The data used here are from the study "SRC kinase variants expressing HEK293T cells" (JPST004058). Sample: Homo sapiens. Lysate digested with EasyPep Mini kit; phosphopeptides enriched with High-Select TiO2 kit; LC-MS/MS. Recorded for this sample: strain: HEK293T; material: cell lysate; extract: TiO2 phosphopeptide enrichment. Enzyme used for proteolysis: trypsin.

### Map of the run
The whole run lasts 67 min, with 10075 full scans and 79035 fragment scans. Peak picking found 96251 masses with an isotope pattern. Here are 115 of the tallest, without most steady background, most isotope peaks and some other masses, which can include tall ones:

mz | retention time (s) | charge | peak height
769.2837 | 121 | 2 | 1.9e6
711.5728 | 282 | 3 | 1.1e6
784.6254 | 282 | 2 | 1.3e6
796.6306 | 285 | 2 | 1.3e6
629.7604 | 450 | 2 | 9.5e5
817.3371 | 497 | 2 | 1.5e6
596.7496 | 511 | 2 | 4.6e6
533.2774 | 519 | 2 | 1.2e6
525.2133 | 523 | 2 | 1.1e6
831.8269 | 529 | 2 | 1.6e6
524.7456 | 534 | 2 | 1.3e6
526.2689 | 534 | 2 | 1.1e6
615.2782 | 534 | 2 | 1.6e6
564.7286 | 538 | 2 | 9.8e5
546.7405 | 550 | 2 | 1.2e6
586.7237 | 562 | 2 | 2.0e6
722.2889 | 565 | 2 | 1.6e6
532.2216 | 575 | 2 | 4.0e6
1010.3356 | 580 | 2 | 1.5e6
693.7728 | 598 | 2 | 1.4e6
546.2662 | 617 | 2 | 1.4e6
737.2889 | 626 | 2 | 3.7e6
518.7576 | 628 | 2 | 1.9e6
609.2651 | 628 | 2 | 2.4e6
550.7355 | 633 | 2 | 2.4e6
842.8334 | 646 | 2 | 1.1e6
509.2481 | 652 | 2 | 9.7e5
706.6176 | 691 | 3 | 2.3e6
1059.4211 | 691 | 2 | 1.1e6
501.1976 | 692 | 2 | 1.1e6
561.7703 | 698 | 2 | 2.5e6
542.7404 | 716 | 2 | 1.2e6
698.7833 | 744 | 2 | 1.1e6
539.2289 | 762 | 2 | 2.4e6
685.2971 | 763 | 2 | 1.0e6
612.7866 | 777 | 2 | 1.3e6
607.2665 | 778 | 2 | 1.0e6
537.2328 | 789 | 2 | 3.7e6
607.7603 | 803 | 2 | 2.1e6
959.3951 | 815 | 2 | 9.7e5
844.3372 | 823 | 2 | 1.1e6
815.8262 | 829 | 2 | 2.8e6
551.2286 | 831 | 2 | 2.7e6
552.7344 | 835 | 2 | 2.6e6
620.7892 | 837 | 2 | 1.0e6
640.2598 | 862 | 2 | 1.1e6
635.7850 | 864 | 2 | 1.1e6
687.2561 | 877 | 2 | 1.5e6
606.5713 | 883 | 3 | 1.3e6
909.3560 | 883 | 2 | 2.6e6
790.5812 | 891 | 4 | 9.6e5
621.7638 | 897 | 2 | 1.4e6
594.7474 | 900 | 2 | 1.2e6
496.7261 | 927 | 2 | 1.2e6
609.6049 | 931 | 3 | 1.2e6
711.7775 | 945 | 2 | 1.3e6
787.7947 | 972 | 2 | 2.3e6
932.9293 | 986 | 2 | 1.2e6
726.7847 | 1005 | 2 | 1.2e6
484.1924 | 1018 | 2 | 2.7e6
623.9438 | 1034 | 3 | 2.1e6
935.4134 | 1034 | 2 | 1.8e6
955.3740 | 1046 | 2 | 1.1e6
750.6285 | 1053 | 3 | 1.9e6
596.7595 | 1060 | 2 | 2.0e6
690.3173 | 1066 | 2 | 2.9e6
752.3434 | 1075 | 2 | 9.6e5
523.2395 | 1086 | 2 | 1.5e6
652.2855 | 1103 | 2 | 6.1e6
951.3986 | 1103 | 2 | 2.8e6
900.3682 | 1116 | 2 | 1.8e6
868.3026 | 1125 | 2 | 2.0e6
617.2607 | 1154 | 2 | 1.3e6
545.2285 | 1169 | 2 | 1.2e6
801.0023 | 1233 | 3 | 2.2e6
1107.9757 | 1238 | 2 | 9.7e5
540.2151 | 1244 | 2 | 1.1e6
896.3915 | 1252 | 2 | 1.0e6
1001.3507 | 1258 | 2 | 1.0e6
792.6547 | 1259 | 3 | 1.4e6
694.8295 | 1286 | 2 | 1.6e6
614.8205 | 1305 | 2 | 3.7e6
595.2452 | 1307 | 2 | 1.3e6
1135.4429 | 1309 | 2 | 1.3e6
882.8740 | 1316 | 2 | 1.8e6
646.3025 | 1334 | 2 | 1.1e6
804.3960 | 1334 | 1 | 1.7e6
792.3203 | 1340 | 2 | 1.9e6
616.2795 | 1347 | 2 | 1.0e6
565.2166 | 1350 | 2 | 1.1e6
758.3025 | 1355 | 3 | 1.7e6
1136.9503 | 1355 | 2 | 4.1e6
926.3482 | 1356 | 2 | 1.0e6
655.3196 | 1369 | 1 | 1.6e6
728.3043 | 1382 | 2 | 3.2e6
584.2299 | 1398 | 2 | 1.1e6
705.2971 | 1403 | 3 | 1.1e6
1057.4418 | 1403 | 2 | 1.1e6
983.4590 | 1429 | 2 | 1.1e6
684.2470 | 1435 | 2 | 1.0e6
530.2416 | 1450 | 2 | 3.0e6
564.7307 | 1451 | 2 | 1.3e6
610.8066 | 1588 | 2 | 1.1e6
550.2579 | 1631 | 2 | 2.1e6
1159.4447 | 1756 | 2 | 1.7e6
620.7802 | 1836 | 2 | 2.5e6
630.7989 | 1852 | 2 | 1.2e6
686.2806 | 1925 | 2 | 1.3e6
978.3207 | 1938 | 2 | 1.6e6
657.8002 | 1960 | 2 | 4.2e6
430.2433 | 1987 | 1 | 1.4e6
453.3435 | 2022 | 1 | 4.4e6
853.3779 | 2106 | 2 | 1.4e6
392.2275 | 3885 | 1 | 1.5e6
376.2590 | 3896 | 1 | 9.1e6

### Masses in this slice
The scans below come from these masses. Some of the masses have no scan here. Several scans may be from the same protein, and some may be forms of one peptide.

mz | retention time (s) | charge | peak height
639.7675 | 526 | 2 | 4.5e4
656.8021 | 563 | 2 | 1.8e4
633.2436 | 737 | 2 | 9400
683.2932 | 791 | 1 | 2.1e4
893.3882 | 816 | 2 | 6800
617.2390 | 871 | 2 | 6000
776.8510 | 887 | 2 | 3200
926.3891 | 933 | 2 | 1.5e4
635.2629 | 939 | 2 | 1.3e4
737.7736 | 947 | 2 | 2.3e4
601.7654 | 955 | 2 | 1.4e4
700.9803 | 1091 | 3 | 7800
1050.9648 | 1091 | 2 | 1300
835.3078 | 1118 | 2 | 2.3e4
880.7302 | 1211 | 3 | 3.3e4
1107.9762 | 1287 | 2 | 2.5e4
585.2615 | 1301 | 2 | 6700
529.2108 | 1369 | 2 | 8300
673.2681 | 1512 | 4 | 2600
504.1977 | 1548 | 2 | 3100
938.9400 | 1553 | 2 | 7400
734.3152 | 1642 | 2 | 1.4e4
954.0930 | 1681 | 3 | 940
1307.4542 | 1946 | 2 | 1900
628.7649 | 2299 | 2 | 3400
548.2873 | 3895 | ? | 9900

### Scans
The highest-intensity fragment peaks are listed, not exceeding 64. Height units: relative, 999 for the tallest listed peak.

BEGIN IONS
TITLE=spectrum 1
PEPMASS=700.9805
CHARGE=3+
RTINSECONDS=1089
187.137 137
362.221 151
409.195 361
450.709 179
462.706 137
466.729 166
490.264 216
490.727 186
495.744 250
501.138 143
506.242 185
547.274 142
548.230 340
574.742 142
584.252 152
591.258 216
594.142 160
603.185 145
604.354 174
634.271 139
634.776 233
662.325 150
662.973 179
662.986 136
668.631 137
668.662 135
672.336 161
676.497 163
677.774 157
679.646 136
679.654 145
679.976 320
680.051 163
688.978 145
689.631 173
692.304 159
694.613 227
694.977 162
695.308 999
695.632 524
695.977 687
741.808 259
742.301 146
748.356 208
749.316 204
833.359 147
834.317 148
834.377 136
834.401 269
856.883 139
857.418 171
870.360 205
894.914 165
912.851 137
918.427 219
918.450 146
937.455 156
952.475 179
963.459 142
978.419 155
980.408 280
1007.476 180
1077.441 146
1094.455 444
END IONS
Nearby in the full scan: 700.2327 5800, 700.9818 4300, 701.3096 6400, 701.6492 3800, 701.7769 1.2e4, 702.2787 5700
Best candidate: KS[Phospho]PLIESTANM[Oxidation]DNNQSQK - very likely
From: Protein phosphatase 1 regulatory subunit 12A (PPP1R12A, O14974)
Fragment annotation: {"695.31": "p-NH3+++", "1094.46": "y9", "409.20": "b7-H2O++", "679.98": "p-CH4SO+++ M+1", "980.41": "y8", "741.81": "y13++", "634.78": "b11++", "918.43": "b8-H2O", "490.26": "y4", "748.36": "b6", "870.36": "b15++", "749.32": "b13++", "506.24": "b4", "1007.48": "b9", "894.91": "y16-NH3++", "694.98": "p-H2O+++", "692.30": "b12++", "978.42": "y17-NH3++", "833.36": "y7", "1077.44": "y9-NH3", "574.74": "y10-NH3++", "679.65": "p-CH4SO+++"}

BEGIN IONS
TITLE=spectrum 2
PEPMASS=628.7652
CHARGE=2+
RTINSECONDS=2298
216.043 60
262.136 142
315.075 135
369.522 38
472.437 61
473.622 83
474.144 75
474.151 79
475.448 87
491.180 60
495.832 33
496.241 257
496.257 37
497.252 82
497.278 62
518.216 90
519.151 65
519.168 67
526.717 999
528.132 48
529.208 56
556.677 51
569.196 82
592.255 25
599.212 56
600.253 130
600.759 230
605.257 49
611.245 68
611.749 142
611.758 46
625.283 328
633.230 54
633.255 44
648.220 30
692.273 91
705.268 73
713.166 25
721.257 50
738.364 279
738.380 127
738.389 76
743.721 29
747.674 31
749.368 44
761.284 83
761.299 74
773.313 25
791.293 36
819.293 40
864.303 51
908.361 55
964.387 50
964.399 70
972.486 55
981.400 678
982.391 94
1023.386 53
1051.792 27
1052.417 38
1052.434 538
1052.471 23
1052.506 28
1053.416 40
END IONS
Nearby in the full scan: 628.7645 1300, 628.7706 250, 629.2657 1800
Best candidate: GFAY[Phospho]IEFSDK - near certain
From: Polyadenylate-binding protein 2 (PABPN1, Q86U42) (or a close relative)
Fragment annotation: {"526.72": "y8++", "981.40": "y7", "1052.43": "y8", "625.28": "y5", "738.36": "y6", "496.24": "y4", "262.14": "y2", "315.08": "int. AY[Phospho]", "600.25": "y9++", "518.22": "y8-NH3++", "761.28": "b6", "519.17": "b4", "216.04": "Imm-Y(ph)", "908.36": "b7", "633.23": "int. Y[Phospho]IEF", "964.39": "y7-NH3"}

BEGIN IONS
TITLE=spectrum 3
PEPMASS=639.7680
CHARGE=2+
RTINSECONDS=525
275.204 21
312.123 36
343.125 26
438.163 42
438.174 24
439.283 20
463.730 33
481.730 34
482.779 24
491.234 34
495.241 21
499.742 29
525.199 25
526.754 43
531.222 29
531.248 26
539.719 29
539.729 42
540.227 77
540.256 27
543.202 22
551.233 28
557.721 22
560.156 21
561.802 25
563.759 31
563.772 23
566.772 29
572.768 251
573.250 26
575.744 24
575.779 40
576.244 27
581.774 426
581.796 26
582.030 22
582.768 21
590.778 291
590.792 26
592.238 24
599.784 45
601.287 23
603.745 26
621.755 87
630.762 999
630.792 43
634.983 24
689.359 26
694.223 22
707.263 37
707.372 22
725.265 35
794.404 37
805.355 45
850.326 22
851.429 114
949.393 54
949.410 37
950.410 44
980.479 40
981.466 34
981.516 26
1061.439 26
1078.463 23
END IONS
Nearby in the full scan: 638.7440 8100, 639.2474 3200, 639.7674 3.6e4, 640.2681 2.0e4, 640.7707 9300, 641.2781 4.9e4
Best candidate: EAEGSS[Phospho]AEYKK - near certain
From: Nuclear autoantigenic sperm protein (NASP, P49321)
Fragment annotation: {"630.76": "p-H2O++", "590.78": "p-H3PO4++", "851.43": "y8-H3PO4", "805.36": "y6", "950.41": "y8 M+1", "539.73": "y9++", "980.48": "y9-H3PO4", "949.41": "y8", "794.40": "y7-H3PO4", "312.12": "b3-H2O", "531.22": "y9-NH3++", "1078.46": "y9", "707.37": "y6-H3PO4"}

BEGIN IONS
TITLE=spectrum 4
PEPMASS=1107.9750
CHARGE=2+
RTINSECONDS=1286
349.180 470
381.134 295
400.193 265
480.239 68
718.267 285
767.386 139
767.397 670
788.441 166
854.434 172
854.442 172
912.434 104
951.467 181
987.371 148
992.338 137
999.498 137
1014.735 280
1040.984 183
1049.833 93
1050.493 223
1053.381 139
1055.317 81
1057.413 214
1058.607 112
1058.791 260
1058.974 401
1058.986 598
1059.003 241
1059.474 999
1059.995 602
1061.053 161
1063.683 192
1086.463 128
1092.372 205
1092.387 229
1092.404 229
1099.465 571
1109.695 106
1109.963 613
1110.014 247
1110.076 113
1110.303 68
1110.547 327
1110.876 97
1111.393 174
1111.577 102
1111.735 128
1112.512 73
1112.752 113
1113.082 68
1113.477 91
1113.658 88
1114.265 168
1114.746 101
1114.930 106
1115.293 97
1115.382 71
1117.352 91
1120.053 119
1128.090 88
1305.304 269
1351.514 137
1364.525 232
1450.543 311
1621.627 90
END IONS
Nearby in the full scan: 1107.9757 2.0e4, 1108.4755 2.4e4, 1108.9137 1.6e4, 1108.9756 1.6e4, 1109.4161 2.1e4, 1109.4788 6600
Best candidate: PAETPVATSPTATDS[Phospho]TSGDSSR - long shot / PAETPVATSPTATDSTS[Phospho]GDSSR - long shot
These differ only in where the modification sits.
From: UV excision repair protein RAD23 homolog B (RAD23B, P54727), if the peptide is right
Fragment annotation, assuming the first: {"767.40": "b8", "1058.99": "p-H3PO4++", "1099.47": "p-NH3++", "349.18": "y3", "1092.39": "y10", "951.47": "b10", "854.43": "b9"}

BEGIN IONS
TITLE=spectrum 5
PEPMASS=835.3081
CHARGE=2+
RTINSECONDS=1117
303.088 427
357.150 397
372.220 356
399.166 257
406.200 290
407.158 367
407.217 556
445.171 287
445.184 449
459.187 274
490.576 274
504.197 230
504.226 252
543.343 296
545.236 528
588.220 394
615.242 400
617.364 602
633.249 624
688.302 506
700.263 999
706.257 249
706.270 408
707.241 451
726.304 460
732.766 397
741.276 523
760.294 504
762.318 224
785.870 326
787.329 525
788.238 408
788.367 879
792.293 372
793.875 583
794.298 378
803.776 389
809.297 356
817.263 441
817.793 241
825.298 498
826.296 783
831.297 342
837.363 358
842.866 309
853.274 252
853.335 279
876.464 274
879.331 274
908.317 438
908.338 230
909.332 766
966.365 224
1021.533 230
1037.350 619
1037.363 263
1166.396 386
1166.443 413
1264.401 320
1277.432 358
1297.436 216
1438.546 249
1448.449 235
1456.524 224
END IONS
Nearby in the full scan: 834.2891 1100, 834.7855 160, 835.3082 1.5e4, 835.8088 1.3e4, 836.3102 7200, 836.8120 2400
Best candidate: STWEEEDSGY[Phospho]GSSR - very likely
From: Pre-mRNA-splicing factor ATP-dependent RNA helicase PRP16 (DHX38, Q92620)
Fragment annotation: {"826.30": "p-H2O++", "633.25": "b5", "741.28": "y12++", "908.32": "y8", "615.24": "b5-H2O", "357.15": "b3-H2O", "732.77": "y12-NH3++", "1166.40": "y10", "1277.43": "y11-H2O", "1264.40": "b10", "406.20": "y4", "445.17": "int. WEE", "1037.36": "y9", "706.26": "y6"}

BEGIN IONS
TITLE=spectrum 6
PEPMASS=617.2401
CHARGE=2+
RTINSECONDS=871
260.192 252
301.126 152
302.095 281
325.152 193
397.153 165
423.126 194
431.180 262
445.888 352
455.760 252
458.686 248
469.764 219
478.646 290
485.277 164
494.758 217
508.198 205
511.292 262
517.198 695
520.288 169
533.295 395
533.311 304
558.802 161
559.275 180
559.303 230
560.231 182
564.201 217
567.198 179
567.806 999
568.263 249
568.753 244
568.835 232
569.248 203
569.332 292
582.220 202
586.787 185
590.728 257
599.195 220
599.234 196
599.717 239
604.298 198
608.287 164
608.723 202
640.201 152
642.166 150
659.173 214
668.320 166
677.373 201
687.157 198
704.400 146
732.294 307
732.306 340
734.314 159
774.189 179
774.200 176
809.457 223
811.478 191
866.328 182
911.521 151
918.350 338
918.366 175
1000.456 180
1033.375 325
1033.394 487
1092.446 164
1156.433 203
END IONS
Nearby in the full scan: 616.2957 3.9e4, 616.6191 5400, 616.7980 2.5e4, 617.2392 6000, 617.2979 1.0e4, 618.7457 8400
Best candidate: AEDGENY[Phospho]DIK - near certain
From: Tubulin-specific chaperone A (TBCA, O75347)
Fragment annotation: {"517.20": "y8++", "1033.39": "y8", "732.29": "y5", "431.18": "y6++", "260.19": "y2", "599.20": "b6-NH3", "508.20": "y8-H2O++", "608.72": "p-NH3++", "918.37": "y7"}

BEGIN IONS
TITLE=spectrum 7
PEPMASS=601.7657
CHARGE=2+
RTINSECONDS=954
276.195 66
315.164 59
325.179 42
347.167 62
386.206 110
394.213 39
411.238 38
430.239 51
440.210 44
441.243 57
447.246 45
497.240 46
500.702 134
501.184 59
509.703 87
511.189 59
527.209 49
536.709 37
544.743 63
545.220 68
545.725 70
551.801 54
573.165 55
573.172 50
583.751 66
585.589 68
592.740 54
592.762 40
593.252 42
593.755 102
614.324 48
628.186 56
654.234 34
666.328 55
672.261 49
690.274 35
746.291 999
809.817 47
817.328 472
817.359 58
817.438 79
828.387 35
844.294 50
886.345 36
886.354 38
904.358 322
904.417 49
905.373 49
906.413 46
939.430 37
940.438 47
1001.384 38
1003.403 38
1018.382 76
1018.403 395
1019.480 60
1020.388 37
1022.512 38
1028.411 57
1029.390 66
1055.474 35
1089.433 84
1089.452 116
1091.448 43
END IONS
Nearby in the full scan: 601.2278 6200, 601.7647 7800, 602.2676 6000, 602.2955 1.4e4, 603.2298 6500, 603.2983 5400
Best candidate: IANSAGY[Phospho]VGDR - near certain
From: BCL-6 corepressor (BCOR, Q6W2J9)
Fragment annotation: {"746.29": "y6", "817.33": "y7", "1018.40": "y9", "904.36": "y8", "500.70": "y9-H2O++", "386.21": "b4", "509.70": "y9++", "1089.43": "y10", "545.73": "y10++ M+1", "545.22": "y10++", "347.17": "y3", "501.18": "y9-NH3++", "1028.41": "b10", "497.24": "b6-NH3", "440.21": "b5-NH3", "593.25": "p-NH3++", "592.76": "p-H2O++", "1001.38": "y9-NH3", "536.71": "y10-NH3++", "886.35": "y8-H2O"}

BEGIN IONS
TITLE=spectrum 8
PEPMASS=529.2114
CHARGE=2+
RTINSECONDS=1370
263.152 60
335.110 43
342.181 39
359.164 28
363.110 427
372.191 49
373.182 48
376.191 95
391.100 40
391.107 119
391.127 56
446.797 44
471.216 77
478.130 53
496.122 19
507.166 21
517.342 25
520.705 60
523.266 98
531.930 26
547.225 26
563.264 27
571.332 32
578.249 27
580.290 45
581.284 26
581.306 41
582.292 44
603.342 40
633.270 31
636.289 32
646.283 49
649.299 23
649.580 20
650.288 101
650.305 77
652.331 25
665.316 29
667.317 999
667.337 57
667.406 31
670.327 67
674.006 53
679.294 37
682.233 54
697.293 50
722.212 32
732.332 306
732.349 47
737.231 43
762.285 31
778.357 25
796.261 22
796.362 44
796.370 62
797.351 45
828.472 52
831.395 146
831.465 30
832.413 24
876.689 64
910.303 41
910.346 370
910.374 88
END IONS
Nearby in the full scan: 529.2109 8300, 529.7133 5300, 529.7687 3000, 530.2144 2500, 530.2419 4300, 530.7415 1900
Best candidate: FY[Phospho]SGFNSR - near certain
From: Polyadenylate-binding protein 2 (PABPN1, Q86U42) (or a close relative)
Fragment annotation: {"667.32": "y6", "363.11": "a2", "910.35": "y7", "391.11": "b2", "650.29": "y6-NH3", "523.27": "y4", "376.19": "y3", "520.71": "p-NH3++", "682.23": "b5", "478.13": "b3", "580.29": "y5", "359.16": "y3-NH3", "563.26": "y5-NH3", "649.30": "y6-H2O", "796.26": "b6"}

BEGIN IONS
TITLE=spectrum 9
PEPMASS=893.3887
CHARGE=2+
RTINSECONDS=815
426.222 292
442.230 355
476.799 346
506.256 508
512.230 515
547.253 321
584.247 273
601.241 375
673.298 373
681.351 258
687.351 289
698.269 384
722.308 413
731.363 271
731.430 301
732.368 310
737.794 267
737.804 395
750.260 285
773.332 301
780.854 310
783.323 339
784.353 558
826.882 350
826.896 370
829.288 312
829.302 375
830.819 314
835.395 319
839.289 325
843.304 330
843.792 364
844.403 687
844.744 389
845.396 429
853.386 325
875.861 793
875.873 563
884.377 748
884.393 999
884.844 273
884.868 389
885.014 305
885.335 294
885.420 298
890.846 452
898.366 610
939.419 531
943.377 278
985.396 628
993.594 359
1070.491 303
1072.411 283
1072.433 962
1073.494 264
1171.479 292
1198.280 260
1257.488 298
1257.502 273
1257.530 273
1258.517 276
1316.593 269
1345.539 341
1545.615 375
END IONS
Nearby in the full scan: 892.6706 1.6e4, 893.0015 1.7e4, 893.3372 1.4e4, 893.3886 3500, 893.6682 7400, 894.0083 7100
Best candidate: QIAESANSSS[Phospho]PQSSAGGK - very likely
From: Probable helicase with zinc finger domain (HELZ, P42694)
Fragment annotation: {"1072.43": "y11", "884.38": "p-H2O++", "844.40": "p-H3PO4++", "985.40": "y10", "898.37": "y9", "784.35": "b8-NH3", "512.23": "b5-NH3", "506.26": "y6", "884.87": "p-NH3++", "442.23": "b4", "1257.50": "y13", "731.36": "y8"}

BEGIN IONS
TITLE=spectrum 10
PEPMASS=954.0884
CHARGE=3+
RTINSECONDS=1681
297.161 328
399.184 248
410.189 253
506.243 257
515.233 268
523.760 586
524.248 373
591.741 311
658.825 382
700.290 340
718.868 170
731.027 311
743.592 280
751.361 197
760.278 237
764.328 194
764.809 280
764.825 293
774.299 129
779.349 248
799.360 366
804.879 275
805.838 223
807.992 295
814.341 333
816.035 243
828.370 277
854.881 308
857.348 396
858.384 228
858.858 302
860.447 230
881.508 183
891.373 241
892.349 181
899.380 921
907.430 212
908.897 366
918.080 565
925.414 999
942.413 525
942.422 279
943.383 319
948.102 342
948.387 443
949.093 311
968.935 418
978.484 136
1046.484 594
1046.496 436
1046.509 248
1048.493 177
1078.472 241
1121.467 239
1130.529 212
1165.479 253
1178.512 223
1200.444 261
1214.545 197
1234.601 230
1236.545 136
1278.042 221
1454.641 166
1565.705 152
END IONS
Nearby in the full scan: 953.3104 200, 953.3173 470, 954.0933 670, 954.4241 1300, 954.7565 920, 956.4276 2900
Best candidate: RISSS[Phospho]SVQPC[Carbamidomethyl]SEEVSTPQDSLAQC[Carbamidomethyl]K - long shot / RISSSS[Phospho]VQPC[Carbamidomethyl]SEEVSTPQDSLAQC[Carbamidomethyl]K - long shot / RISS[Phospho]SSVQPC[Carbamidomethyl]SEEVSTPQDSLAQC[Carbamidomethyl]K - long shot / RIS[Phospho]SSSVQPC[Carbamidomethyl]SEEVSTPQDSLAQC[Carbamidomethyl]K - long shot
These differ only in where the modification sits.
From: Probable helicase with zinc finger domain (HELZ, P42694)
Fragment annotation, assuming the first: {"925.41": "b8", "899.38": "b16-NH3++", "523.76": "y9++", "1046.50": "y9", "857.35": "b15++", "948.10": "p-H2O+++", "591.74": "b10++", "515.23": "y9-NH3++", "506.24": "y4", "1165.48": "b10-NH3", "399.18": "b7++", "779.35": "b7-H2O", "1121.47": "b20++", "907.43": "b17-H3PO4++", "1130.53": "y10-NH3"}

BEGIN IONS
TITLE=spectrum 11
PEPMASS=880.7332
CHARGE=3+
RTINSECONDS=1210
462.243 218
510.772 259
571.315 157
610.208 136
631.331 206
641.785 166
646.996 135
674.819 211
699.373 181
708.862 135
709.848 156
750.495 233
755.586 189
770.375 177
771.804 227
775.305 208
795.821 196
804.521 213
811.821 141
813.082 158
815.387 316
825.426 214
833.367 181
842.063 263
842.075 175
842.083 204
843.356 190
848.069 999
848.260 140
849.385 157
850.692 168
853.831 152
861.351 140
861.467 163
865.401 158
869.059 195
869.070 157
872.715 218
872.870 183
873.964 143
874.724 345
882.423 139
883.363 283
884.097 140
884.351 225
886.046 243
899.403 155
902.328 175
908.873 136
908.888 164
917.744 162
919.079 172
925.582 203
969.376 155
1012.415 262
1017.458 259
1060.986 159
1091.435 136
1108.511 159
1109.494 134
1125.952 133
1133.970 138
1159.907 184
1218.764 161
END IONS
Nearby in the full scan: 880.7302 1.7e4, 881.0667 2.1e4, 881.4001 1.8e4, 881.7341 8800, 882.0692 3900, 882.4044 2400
Best candidate: PAEKPAETPVATS[Phospho]PTATDSTSGDSSR - long shot
From: UV excision repair protein RAD23 homolog B (RAD23B, P54727), if the peptide is right
Fragment annotation: {"848.07": "p-H3PO4+++", "874.72": "p-H2O+++", "1012.42": "y10", "510.77": "b10++", "775.31": "y15++", "631.33": "b13-H3PO4++", "908.89": "y18++", "865.40": "b17++"}

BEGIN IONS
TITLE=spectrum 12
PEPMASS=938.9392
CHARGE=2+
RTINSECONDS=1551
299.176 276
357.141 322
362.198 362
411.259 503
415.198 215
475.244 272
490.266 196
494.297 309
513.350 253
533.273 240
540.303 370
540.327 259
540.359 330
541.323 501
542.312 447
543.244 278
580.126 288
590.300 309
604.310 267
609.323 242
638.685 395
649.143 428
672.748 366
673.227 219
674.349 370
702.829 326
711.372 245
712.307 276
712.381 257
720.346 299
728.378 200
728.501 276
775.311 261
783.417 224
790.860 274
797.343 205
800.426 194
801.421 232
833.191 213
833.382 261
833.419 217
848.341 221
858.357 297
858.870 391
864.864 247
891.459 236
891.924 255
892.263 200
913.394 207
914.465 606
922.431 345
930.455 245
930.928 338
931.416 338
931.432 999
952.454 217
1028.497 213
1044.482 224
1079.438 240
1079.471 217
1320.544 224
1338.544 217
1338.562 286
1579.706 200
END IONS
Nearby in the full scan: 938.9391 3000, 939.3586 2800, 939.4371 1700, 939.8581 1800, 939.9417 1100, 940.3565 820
Best candidate: SPLIESTANMDNNQSQK - very likely
From: Protein phosphatase 1 regulatory subunit 12A (PPP1R12A, O14974)
Fragment annotation: {"411.26": "b4", "540.30": "b5", "362.20": "y3", "604.31": "y5", "833.38": "y7", "609.32": "b6-H2O", "1320.54": "y12-NH3", "728.38": "b7", "1579.71": "y14", "490.27": "y4"}

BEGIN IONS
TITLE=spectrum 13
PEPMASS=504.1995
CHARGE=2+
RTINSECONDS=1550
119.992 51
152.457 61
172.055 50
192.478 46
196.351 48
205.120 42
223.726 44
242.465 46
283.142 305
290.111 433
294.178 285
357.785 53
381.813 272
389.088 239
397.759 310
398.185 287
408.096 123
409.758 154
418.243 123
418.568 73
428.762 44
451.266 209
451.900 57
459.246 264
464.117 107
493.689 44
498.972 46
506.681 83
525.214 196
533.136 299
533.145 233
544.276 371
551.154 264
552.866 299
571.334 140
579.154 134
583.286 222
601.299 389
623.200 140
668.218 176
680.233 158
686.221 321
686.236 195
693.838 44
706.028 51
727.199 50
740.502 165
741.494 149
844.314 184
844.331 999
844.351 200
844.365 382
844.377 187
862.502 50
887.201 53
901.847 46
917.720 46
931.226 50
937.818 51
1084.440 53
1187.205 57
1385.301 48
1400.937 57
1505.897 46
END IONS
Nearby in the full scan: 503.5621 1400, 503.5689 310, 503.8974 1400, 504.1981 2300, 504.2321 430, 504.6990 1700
Best candidate: Y[Phospho]YGSYFK - toss-up / YY[Phospho]GSYFK - toss-up
These differ only in where the modification sits.
From: Serine/threonine-protein kinase 4 (STK4, Q13043) (or a close relative)
Fragment annotation, assuming the first: {"601.30": "y5", "544.28": "y4", "294.18": "y2", "551.15": "b4", "389.09": "b2-H2O", "533.15": "b4-H2O", "583.29": "y5-H2O", "464.12": "b3"}

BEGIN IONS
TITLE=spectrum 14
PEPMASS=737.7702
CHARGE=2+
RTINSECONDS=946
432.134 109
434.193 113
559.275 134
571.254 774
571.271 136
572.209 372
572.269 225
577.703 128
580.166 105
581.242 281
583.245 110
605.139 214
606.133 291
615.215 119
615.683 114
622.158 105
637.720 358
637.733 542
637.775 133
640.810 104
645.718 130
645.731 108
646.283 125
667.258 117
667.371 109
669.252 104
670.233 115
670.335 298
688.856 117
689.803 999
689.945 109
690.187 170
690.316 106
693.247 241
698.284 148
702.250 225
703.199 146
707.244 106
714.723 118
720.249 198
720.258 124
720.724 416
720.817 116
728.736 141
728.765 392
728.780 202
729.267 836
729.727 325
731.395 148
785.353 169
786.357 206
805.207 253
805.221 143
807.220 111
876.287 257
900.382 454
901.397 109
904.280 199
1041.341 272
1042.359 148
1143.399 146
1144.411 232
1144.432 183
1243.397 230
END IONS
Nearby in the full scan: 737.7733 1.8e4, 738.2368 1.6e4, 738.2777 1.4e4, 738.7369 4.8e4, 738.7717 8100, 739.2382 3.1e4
Best candidate: AEMY[Phospho]DDVHSDGR - near certain
From: SURP and G-patch domain-containing protein 2 (SUGP2, Q8IX01)
Fragment annotation: {"729.27": "p-NH3++", "571.25": "y5", "637.73": "y10++", "900.38": "y8", "728.77": "p-H2O++", "572.21": "y9++", "670.34": "y6", "1041.34": "b8", "876.29": "a7", "805.21": "b6", "693.25": "y11-H2O++", "1243.40": "b10", "702.25": "y11++", "904.28": "b7", "690.19": "b5", "785.35": "y7", "1143.40": "y9", "434.19": "y4"}

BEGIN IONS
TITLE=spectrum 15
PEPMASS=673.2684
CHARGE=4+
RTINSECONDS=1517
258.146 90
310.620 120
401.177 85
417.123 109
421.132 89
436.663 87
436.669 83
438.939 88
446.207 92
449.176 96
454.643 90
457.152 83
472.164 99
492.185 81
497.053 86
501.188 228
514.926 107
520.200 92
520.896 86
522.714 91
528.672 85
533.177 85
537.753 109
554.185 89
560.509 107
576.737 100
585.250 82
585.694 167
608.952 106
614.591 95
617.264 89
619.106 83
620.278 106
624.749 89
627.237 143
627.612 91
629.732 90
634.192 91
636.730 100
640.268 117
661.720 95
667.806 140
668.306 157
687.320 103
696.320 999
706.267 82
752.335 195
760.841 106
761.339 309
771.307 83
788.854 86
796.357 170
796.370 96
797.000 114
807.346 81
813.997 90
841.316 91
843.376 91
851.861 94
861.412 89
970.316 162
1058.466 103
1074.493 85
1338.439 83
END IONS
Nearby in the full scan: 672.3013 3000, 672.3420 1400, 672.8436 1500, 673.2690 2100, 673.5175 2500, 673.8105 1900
Best candidate: DGDEKT[Phospho]DEEAEGPYSDNEMLTHK - very likely
From: Receptor expression-enhancing protein 3 (REEP3, Q6NUK4)
Fragment annotation: {"696.32": "y12++", "501.19": "b9-H3PO4++", "752.34": "y13-NH3++", "796.36": "y14++", "585.69": "b10++", "970.32": "b8", "668.31": "y11++ M+1", "667.81": "y11++", "417.12": "b4", "537.75": "y9++", "760.84": "y13++", "687.32": "y12-H2O++", "851.86": "y15-H2O++", "258.15": "int. EK", "629.73": "b12-H3PO4++", "421.13": "b7++", "617.26": "y16+++", "554.19": "int. DEKT[Phospho]", "1074.49": "y9", "436.67": "b8-H3PO4++", "1338.44": "b12-H2O", "706.27": "int. PYSDNE"}

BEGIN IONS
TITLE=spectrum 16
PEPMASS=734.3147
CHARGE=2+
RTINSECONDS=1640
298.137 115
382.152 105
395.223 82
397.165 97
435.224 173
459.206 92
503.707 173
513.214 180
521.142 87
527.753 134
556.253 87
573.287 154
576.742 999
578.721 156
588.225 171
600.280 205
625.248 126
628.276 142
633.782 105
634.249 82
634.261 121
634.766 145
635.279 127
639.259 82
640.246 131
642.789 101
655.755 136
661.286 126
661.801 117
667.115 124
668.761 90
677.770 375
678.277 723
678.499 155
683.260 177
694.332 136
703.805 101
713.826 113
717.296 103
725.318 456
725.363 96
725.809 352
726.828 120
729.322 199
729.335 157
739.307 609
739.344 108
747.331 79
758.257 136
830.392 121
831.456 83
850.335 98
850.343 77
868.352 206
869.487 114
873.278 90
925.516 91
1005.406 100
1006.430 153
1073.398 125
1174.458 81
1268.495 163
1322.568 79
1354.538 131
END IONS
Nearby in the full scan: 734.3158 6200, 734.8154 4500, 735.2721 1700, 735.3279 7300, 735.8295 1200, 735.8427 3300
Best candidate: ISDFHETY[Phospho]TFK - near certain
From: BCL-6 corepressor (BCOR, Q6W2J9)
Fragment annotation: {"576.74": "y8++", "739.31": "y5", "725.32": "p-H2O++", "677.77": "y10++", "725.81": "p-NH3++", "868.35": "y6", "600.28": "b5", "729.32": "b6", "578.72": "b9-H2O++", "634.77": "y9++ M+1", "1354.54": "y10", "625.25": "y9-H2O++", "1073.40": "b8", "634.26": "y9++", "298.14": "b3-H2O", "1005.41": "y7", "850.34": "y6-H2O", "668.76": "y10-H2O++", "395.22": "y3", "1174.46": "b9"}

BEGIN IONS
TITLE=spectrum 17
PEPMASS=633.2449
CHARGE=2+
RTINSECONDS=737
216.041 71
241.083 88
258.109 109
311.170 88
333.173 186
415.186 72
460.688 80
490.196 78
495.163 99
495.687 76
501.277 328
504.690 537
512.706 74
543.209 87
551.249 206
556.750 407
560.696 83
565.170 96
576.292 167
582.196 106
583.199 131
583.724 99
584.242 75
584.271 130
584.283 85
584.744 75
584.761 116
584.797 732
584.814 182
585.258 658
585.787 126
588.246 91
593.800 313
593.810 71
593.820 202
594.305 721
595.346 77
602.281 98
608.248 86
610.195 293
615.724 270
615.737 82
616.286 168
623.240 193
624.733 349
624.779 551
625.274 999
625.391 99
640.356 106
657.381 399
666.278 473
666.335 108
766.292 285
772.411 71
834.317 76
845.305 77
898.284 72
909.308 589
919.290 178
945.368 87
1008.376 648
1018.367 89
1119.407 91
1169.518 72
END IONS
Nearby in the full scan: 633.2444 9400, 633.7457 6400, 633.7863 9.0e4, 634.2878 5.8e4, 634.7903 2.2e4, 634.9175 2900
Best candidate: EQVY[Phospho]DAM[Oxidation]GEK - near certain
From: Nuclear autoantigenic sperm protein (NASP, P49321)
Fragment annotation: {"1008.38": "y8", "909.31": "y7", "504.69": "y8++", "666.28": "y6", "624.73": "p-NH3++", "551.25": "y5", "258.11": "b2", "582.20": "b4-H2O", "602.28": "y6-CH4SO", "1119.41": "y9-NH3", "241.08": "b2-NH3", "845.31": "y7-CH4SO", "495.69": "y8-H2O++", "216.04": "Imm-Y(ph)"}

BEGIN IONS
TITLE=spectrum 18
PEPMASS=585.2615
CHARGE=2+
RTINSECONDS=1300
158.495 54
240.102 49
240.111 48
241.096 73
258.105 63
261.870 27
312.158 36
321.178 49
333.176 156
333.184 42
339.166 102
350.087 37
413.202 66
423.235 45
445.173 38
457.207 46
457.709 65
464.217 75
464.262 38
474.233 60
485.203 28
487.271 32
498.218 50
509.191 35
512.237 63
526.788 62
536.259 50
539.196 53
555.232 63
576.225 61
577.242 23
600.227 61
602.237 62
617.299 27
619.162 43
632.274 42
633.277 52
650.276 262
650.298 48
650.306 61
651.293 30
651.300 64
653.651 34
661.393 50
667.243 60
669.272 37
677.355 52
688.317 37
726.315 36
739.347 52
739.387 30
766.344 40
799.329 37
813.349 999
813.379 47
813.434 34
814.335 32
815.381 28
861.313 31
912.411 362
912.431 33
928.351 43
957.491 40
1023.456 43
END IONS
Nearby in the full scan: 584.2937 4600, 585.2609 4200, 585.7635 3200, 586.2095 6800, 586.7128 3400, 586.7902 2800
Compared with scan 17, the neutral mass is about 95.97 Da lighter. Shared peaks include that scan's b2. Moved by the same mass: that scan's y7 to 813.35, y8 to 912.41.
Best candidate: EQVYDAMGEK - near certain
From: Nuclear autoantigenic sperm protein (NASP, P49321)
Fragment annotation: {"813.35": "y7", "912.41": "y8", "650.28": "y6", "333.18": "y3", "339.17": "b3-H2O", "464.22": "y4", "258.11": "b2", "240.10": "b2-H2O", "1023.46": "y9-NH3", "632.27": "y6-H2O"}

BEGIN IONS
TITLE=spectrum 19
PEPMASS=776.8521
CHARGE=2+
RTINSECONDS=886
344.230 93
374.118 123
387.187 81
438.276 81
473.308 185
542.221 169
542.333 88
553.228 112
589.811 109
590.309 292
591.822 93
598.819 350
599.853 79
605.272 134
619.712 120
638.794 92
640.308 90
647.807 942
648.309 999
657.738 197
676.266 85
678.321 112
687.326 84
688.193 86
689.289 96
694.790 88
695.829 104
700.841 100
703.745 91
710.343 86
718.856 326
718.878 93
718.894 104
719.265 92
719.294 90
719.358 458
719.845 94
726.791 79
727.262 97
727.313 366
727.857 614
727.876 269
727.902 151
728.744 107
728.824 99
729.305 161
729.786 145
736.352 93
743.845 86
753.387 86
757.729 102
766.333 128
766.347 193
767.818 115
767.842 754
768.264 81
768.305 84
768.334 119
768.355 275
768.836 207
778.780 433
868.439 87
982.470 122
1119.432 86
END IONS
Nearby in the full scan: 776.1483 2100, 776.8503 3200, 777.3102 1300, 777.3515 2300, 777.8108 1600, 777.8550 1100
Best candidate: EEPSQNDIS[Phospho]PKTK - very likely
From: Nucleolar RNA helicase 2 (DDX21, Q9NR30)
Fragment annotation: {"648.31": "y11++ M+1", "647.81": "y11++", "767.84": "p-H2O++", "727.86": "p-H3PO4++", "598.82": "y11-H3PO4++", "768.84": "p-NH3++ M+1", "473.31": "y4", "542.22": "int. PSQND", "982.47": "y8", "768.33": "p-NH3++", "553.23": "b5-H2O", "638.79": "y11-H2O++", "640.31": "y5", "542.33": "y5-H3PO4", "694.79": "b12-H2O++", "753.39": "y6"}

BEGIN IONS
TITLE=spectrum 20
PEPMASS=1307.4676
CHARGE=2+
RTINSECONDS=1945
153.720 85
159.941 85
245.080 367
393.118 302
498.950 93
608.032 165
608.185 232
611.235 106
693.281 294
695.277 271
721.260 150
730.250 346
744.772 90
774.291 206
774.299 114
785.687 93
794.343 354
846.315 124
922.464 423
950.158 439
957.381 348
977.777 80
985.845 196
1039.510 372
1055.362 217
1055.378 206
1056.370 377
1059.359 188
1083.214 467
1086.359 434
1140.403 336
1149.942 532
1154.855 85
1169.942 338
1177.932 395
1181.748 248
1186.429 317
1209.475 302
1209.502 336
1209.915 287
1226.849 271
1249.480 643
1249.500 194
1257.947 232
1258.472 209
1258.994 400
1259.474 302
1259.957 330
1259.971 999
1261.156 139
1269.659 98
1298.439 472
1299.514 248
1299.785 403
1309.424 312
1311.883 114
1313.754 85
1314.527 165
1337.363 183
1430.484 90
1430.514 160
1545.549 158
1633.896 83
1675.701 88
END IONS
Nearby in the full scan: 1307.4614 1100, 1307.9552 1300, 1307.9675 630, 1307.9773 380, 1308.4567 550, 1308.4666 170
Best candidate: EM[Oxidation]DESLANLS[Phospho]EDEYYS[Phospho]EEER - very likely
From: Lysine-specific histone demethylase 1A (KDM1A, O60341)
Fragment annotation: {"1298.44": "p-H2O++", "794.34": "y6-H3PO4", "957.38": "y7-H3PO4", "1186.43": "b10", "608.19": "b5", "1258.47": "p-H3PO4++", "1055.38": "y7", "1430.51": "b12", "721.26": "b6", "774.30": "b7-H2O"}

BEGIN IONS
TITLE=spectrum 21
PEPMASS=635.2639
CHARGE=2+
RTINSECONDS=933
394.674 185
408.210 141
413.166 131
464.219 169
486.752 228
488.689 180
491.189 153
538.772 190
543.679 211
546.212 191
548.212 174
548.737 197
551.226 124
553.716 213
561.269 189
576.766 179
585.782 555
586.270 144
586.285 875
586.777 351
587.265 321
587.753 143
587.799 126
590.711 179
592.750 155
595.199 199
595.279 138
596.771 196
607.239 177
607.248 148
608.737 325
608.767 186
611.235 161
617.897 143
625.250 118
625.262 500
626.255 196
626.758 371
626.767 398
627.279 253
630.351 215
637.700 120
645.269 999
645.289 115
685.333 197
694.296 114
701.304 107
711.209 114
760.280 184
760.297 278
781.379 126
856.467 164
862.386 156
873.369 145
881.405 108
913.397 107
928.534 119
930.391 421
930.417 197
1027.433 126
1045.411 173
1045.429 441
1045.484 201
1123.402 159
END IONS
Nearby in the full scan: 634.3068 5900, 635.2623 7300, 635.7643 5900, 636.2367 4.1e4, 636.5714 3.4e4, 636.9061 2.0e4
Best candidate: SHDGLDGPTY[Phospho]K - near certain
From: Proteasome activator complex subunit 3 (PSME3, P61289)
Fragment annotation: {"645.27": "y5", "625.26": "b6", "1045.43": "y9", "930.39": "y8", "626.76": "p-NH3++", "760.30": "y6", "626.26": "p-H2O++", "1123.40": "b10", "862.39": "b9-H2O", "491.19": "y3", "607.25": "b6-H2O", "873.37": "y7", "586.27": "p-H3PO4++", "1027.43": "y9-H2O"}

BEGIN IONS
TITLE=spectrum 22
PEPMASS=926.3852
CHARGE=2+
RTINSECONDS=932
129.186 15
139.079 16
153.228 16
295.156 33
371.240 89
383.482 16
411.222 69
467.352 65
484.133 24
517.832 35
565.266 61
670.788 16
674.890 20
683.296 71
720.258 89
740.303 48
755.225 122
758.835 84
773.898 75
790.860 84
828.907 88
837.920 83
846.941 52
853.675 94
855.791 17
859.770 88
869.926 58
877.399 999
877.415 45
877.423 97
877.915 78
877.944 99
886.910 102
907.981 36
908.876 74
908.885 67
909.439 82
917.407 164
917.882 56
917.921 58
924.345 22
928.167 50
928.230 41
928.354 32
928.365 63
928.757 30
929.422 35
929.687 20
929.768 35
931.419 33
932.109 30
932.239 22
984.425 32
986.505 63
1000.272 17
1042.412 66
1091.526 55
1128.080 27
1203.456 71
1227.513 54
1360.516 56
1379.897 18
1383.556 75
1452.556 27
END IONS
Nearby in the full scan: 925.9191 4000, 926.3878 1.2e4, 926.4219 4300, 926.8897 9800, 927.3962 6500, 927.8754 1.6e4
Best candidate: S[Phospho]SARLSQSSQDSS[Phospho]PVR - toss-up / SS[Phospho]ARLSQSSQDSS[Phospho]PVR - long shot / SSARLS[Phospho]QSSQDSS[Phospho]PVR - long shot
These differ only in where the modification sits.
From: Histone acetyltransferase KAT7 (KAT7, O95251), if the peptide is right
Fragment annotation, assuming the first: {"877.40": "p-H3PO4++", "371.24": "y3", "790.86": "y14-NH3++", "1383.56": "b13-H3PO4", "1042.41": "y9", "565.27": "b11-H3PO4++", "917.88": "p-NH3++", "1227.51": "b11", "740.30": "y6", "984.43": "b9"}

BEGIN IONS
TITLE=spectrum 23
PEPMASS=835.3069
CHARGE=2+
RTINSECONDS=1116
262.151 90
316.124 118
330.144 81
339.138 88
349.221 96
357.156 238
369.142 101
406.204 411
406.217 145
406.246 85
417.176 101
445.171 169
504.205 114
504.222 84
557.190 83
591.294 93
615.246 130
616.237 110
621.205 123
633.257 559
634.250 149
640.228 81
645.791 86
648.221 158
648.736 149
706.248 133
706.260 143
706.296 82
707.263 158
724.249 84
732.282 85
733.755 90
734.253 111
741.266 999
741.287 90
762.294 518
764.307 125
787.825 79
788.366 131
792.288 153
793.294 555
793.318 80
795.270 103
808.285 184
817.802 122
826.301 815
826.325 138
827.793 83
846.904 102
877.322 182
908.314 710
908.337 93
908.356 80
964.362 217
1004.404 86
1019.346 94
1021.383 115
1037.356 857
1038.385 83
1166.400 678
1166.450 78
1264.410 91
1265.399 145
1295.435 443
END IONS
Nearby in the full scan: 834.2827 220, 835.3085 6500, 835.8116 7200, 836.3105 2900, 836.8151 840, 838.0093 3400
The same precursor as scan 5 and at about the same time. Shared peaks include that scan's b5, b10, y4, y6, y8, y9, y10 and y12++.
Best candidate: STWEEEDSGY[Phospho]GSSR - near certain
From: Pre-mRNA-splicing factor ATP-dependent RNA helicase PRP16 (DHX38, Q92620)
Fragment annotation: {"741.27": "y12++", "1037.36": "y9", "826.30": "p-H2O++", "908.31": "y8", "1166.40": "y10", "633.26": "b5", "793.29": "y7", "762.29": "b6", "1295.44": "y11", "406.20": "y4", "357.16": "b3-H2O", "964.36": "b8", "877.32": "b7", "445.17": "int. WEE", "648.22": "y11++", "706.26": "y6", "615.25": "b5-H2O", "1021.38": "b9", "504.21": "b4", "417.18": "int. TWE", "1019.35": "y9-H2O", "1264.41": "b10", "262.15": "y2"}

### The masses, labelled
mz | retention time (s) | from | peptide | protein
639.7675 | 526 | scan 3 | EAEGSS[Phospho]AEYKK | NASP
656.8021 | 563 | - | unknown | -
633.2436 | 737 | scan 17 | EQVY[Phospho]DAM[Oxidation]GEK | NASP
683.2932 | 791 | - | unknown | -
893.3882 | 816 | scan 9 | QIAESANSSS[Phospho]PQSSAGGK | HELZ
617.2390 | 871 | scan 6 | AEDGENY[Phospho]DIK | TBCA
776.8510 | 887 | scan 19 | EEPSQNDIS[Phospho]PKTK | DDX21
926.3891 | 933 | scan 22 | S[Phospho]SARLSQSSQDSS[Phospho]PVR (only a guess) | KAT7, if the peptide is right
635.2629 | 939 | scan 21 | SHDGLDGPTY[Phospho]K | PSME3
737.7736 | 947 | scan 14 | AEMY[Phospho]DDVHSDGR | SUGP2
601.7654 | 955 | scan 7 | IANSAGY[Phospho]VGDR | BCOR
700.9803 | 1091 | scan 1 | KS[Phospho]PLIESTANM[Oxidation]DNNQSQK | PPP1R12A
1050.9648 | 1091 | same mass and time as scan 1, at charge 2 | KS[Phospho]PLIESTANM[Oxidation]DNNQSQK | PPP1R12A
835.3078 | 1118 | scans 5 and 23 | STWEEEDSGY[Phospho]GSSR | DHX38
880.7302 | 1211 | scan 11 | PAEKPAETPVATS[Phospho]PTATDSTSGDSSR (only a guess) | RAD23B, if the peptide is right
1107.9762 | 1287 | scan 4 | PAETPVATSPTATDS[Phospho]TSGDSSR (only a guess) | RAD23B, if the peptide is right
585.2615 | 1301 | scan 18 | EQVYDAMGEK | NASP
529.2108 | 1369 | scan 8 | FY[Phospho]SGFNSR | PABPN1 (or a close relative)
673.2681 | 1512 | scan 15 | DGDEKT[Phospho]DEEAEGPYSDNEMLTHK | REEP3
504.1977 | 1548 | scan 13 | Y[Phospho]YGSYFK (site uncertain) | STK4 (or a close relative)
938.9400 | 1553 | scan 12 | SPLIESTANMDNNQSQK | PPP1R12A
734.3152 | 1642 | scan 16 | ISDFHETY[Phospho]TFK | BCOR
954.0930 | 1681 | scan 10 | RISSS[Phospho]SVQPC[Carbamidomethyl]SEEVSTPQDSLAQC[Carbamidomethyl]K (site uncertain) | HELZ
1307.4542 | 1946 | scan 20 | EM[Oxidation]DESLANLS[Phospho]EDEYYS[Phospho]EEER | KDM1A
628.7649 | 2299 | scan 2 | GFAY[Phospho]IEFSDK | PABPN1 (or a close relative)
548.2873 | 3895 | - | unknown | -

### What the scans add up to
- Scans 1 and 12: 2 peptides of Protein phosphatase 1 regulatory subunit 12A (PPP1R12A, O14974). These scans cover residues 298-315 of its 1030 residues.
- Scans 2 and 8: 2 peptides of Polyadenylate-binding protein 2 (PABPN1, Q86U42). These scans cover residues 214-223 and 280-287 of its 306 residues. Each could also come from a close relative.
- Scans 3, 17 and 18: 2 peptides of Nuclear autoantigenic sperm protein (NASP, P49321). These scans cover residues 145-154 and 627-637 of its 788 residues.
- Scans 7 and 16: 2 peptides of BCL-6 corepressor (BCOR, Q6W2J9). These scans cover residues 862-872 and 966-976 of its 1755 residues.
- Scans 9 and 10: 2 peptides of Probable helicase with zinc finger domain (HELZ, P42694). These scans cover residues 1761-1785 and 1874-1891 of its 1942 residues.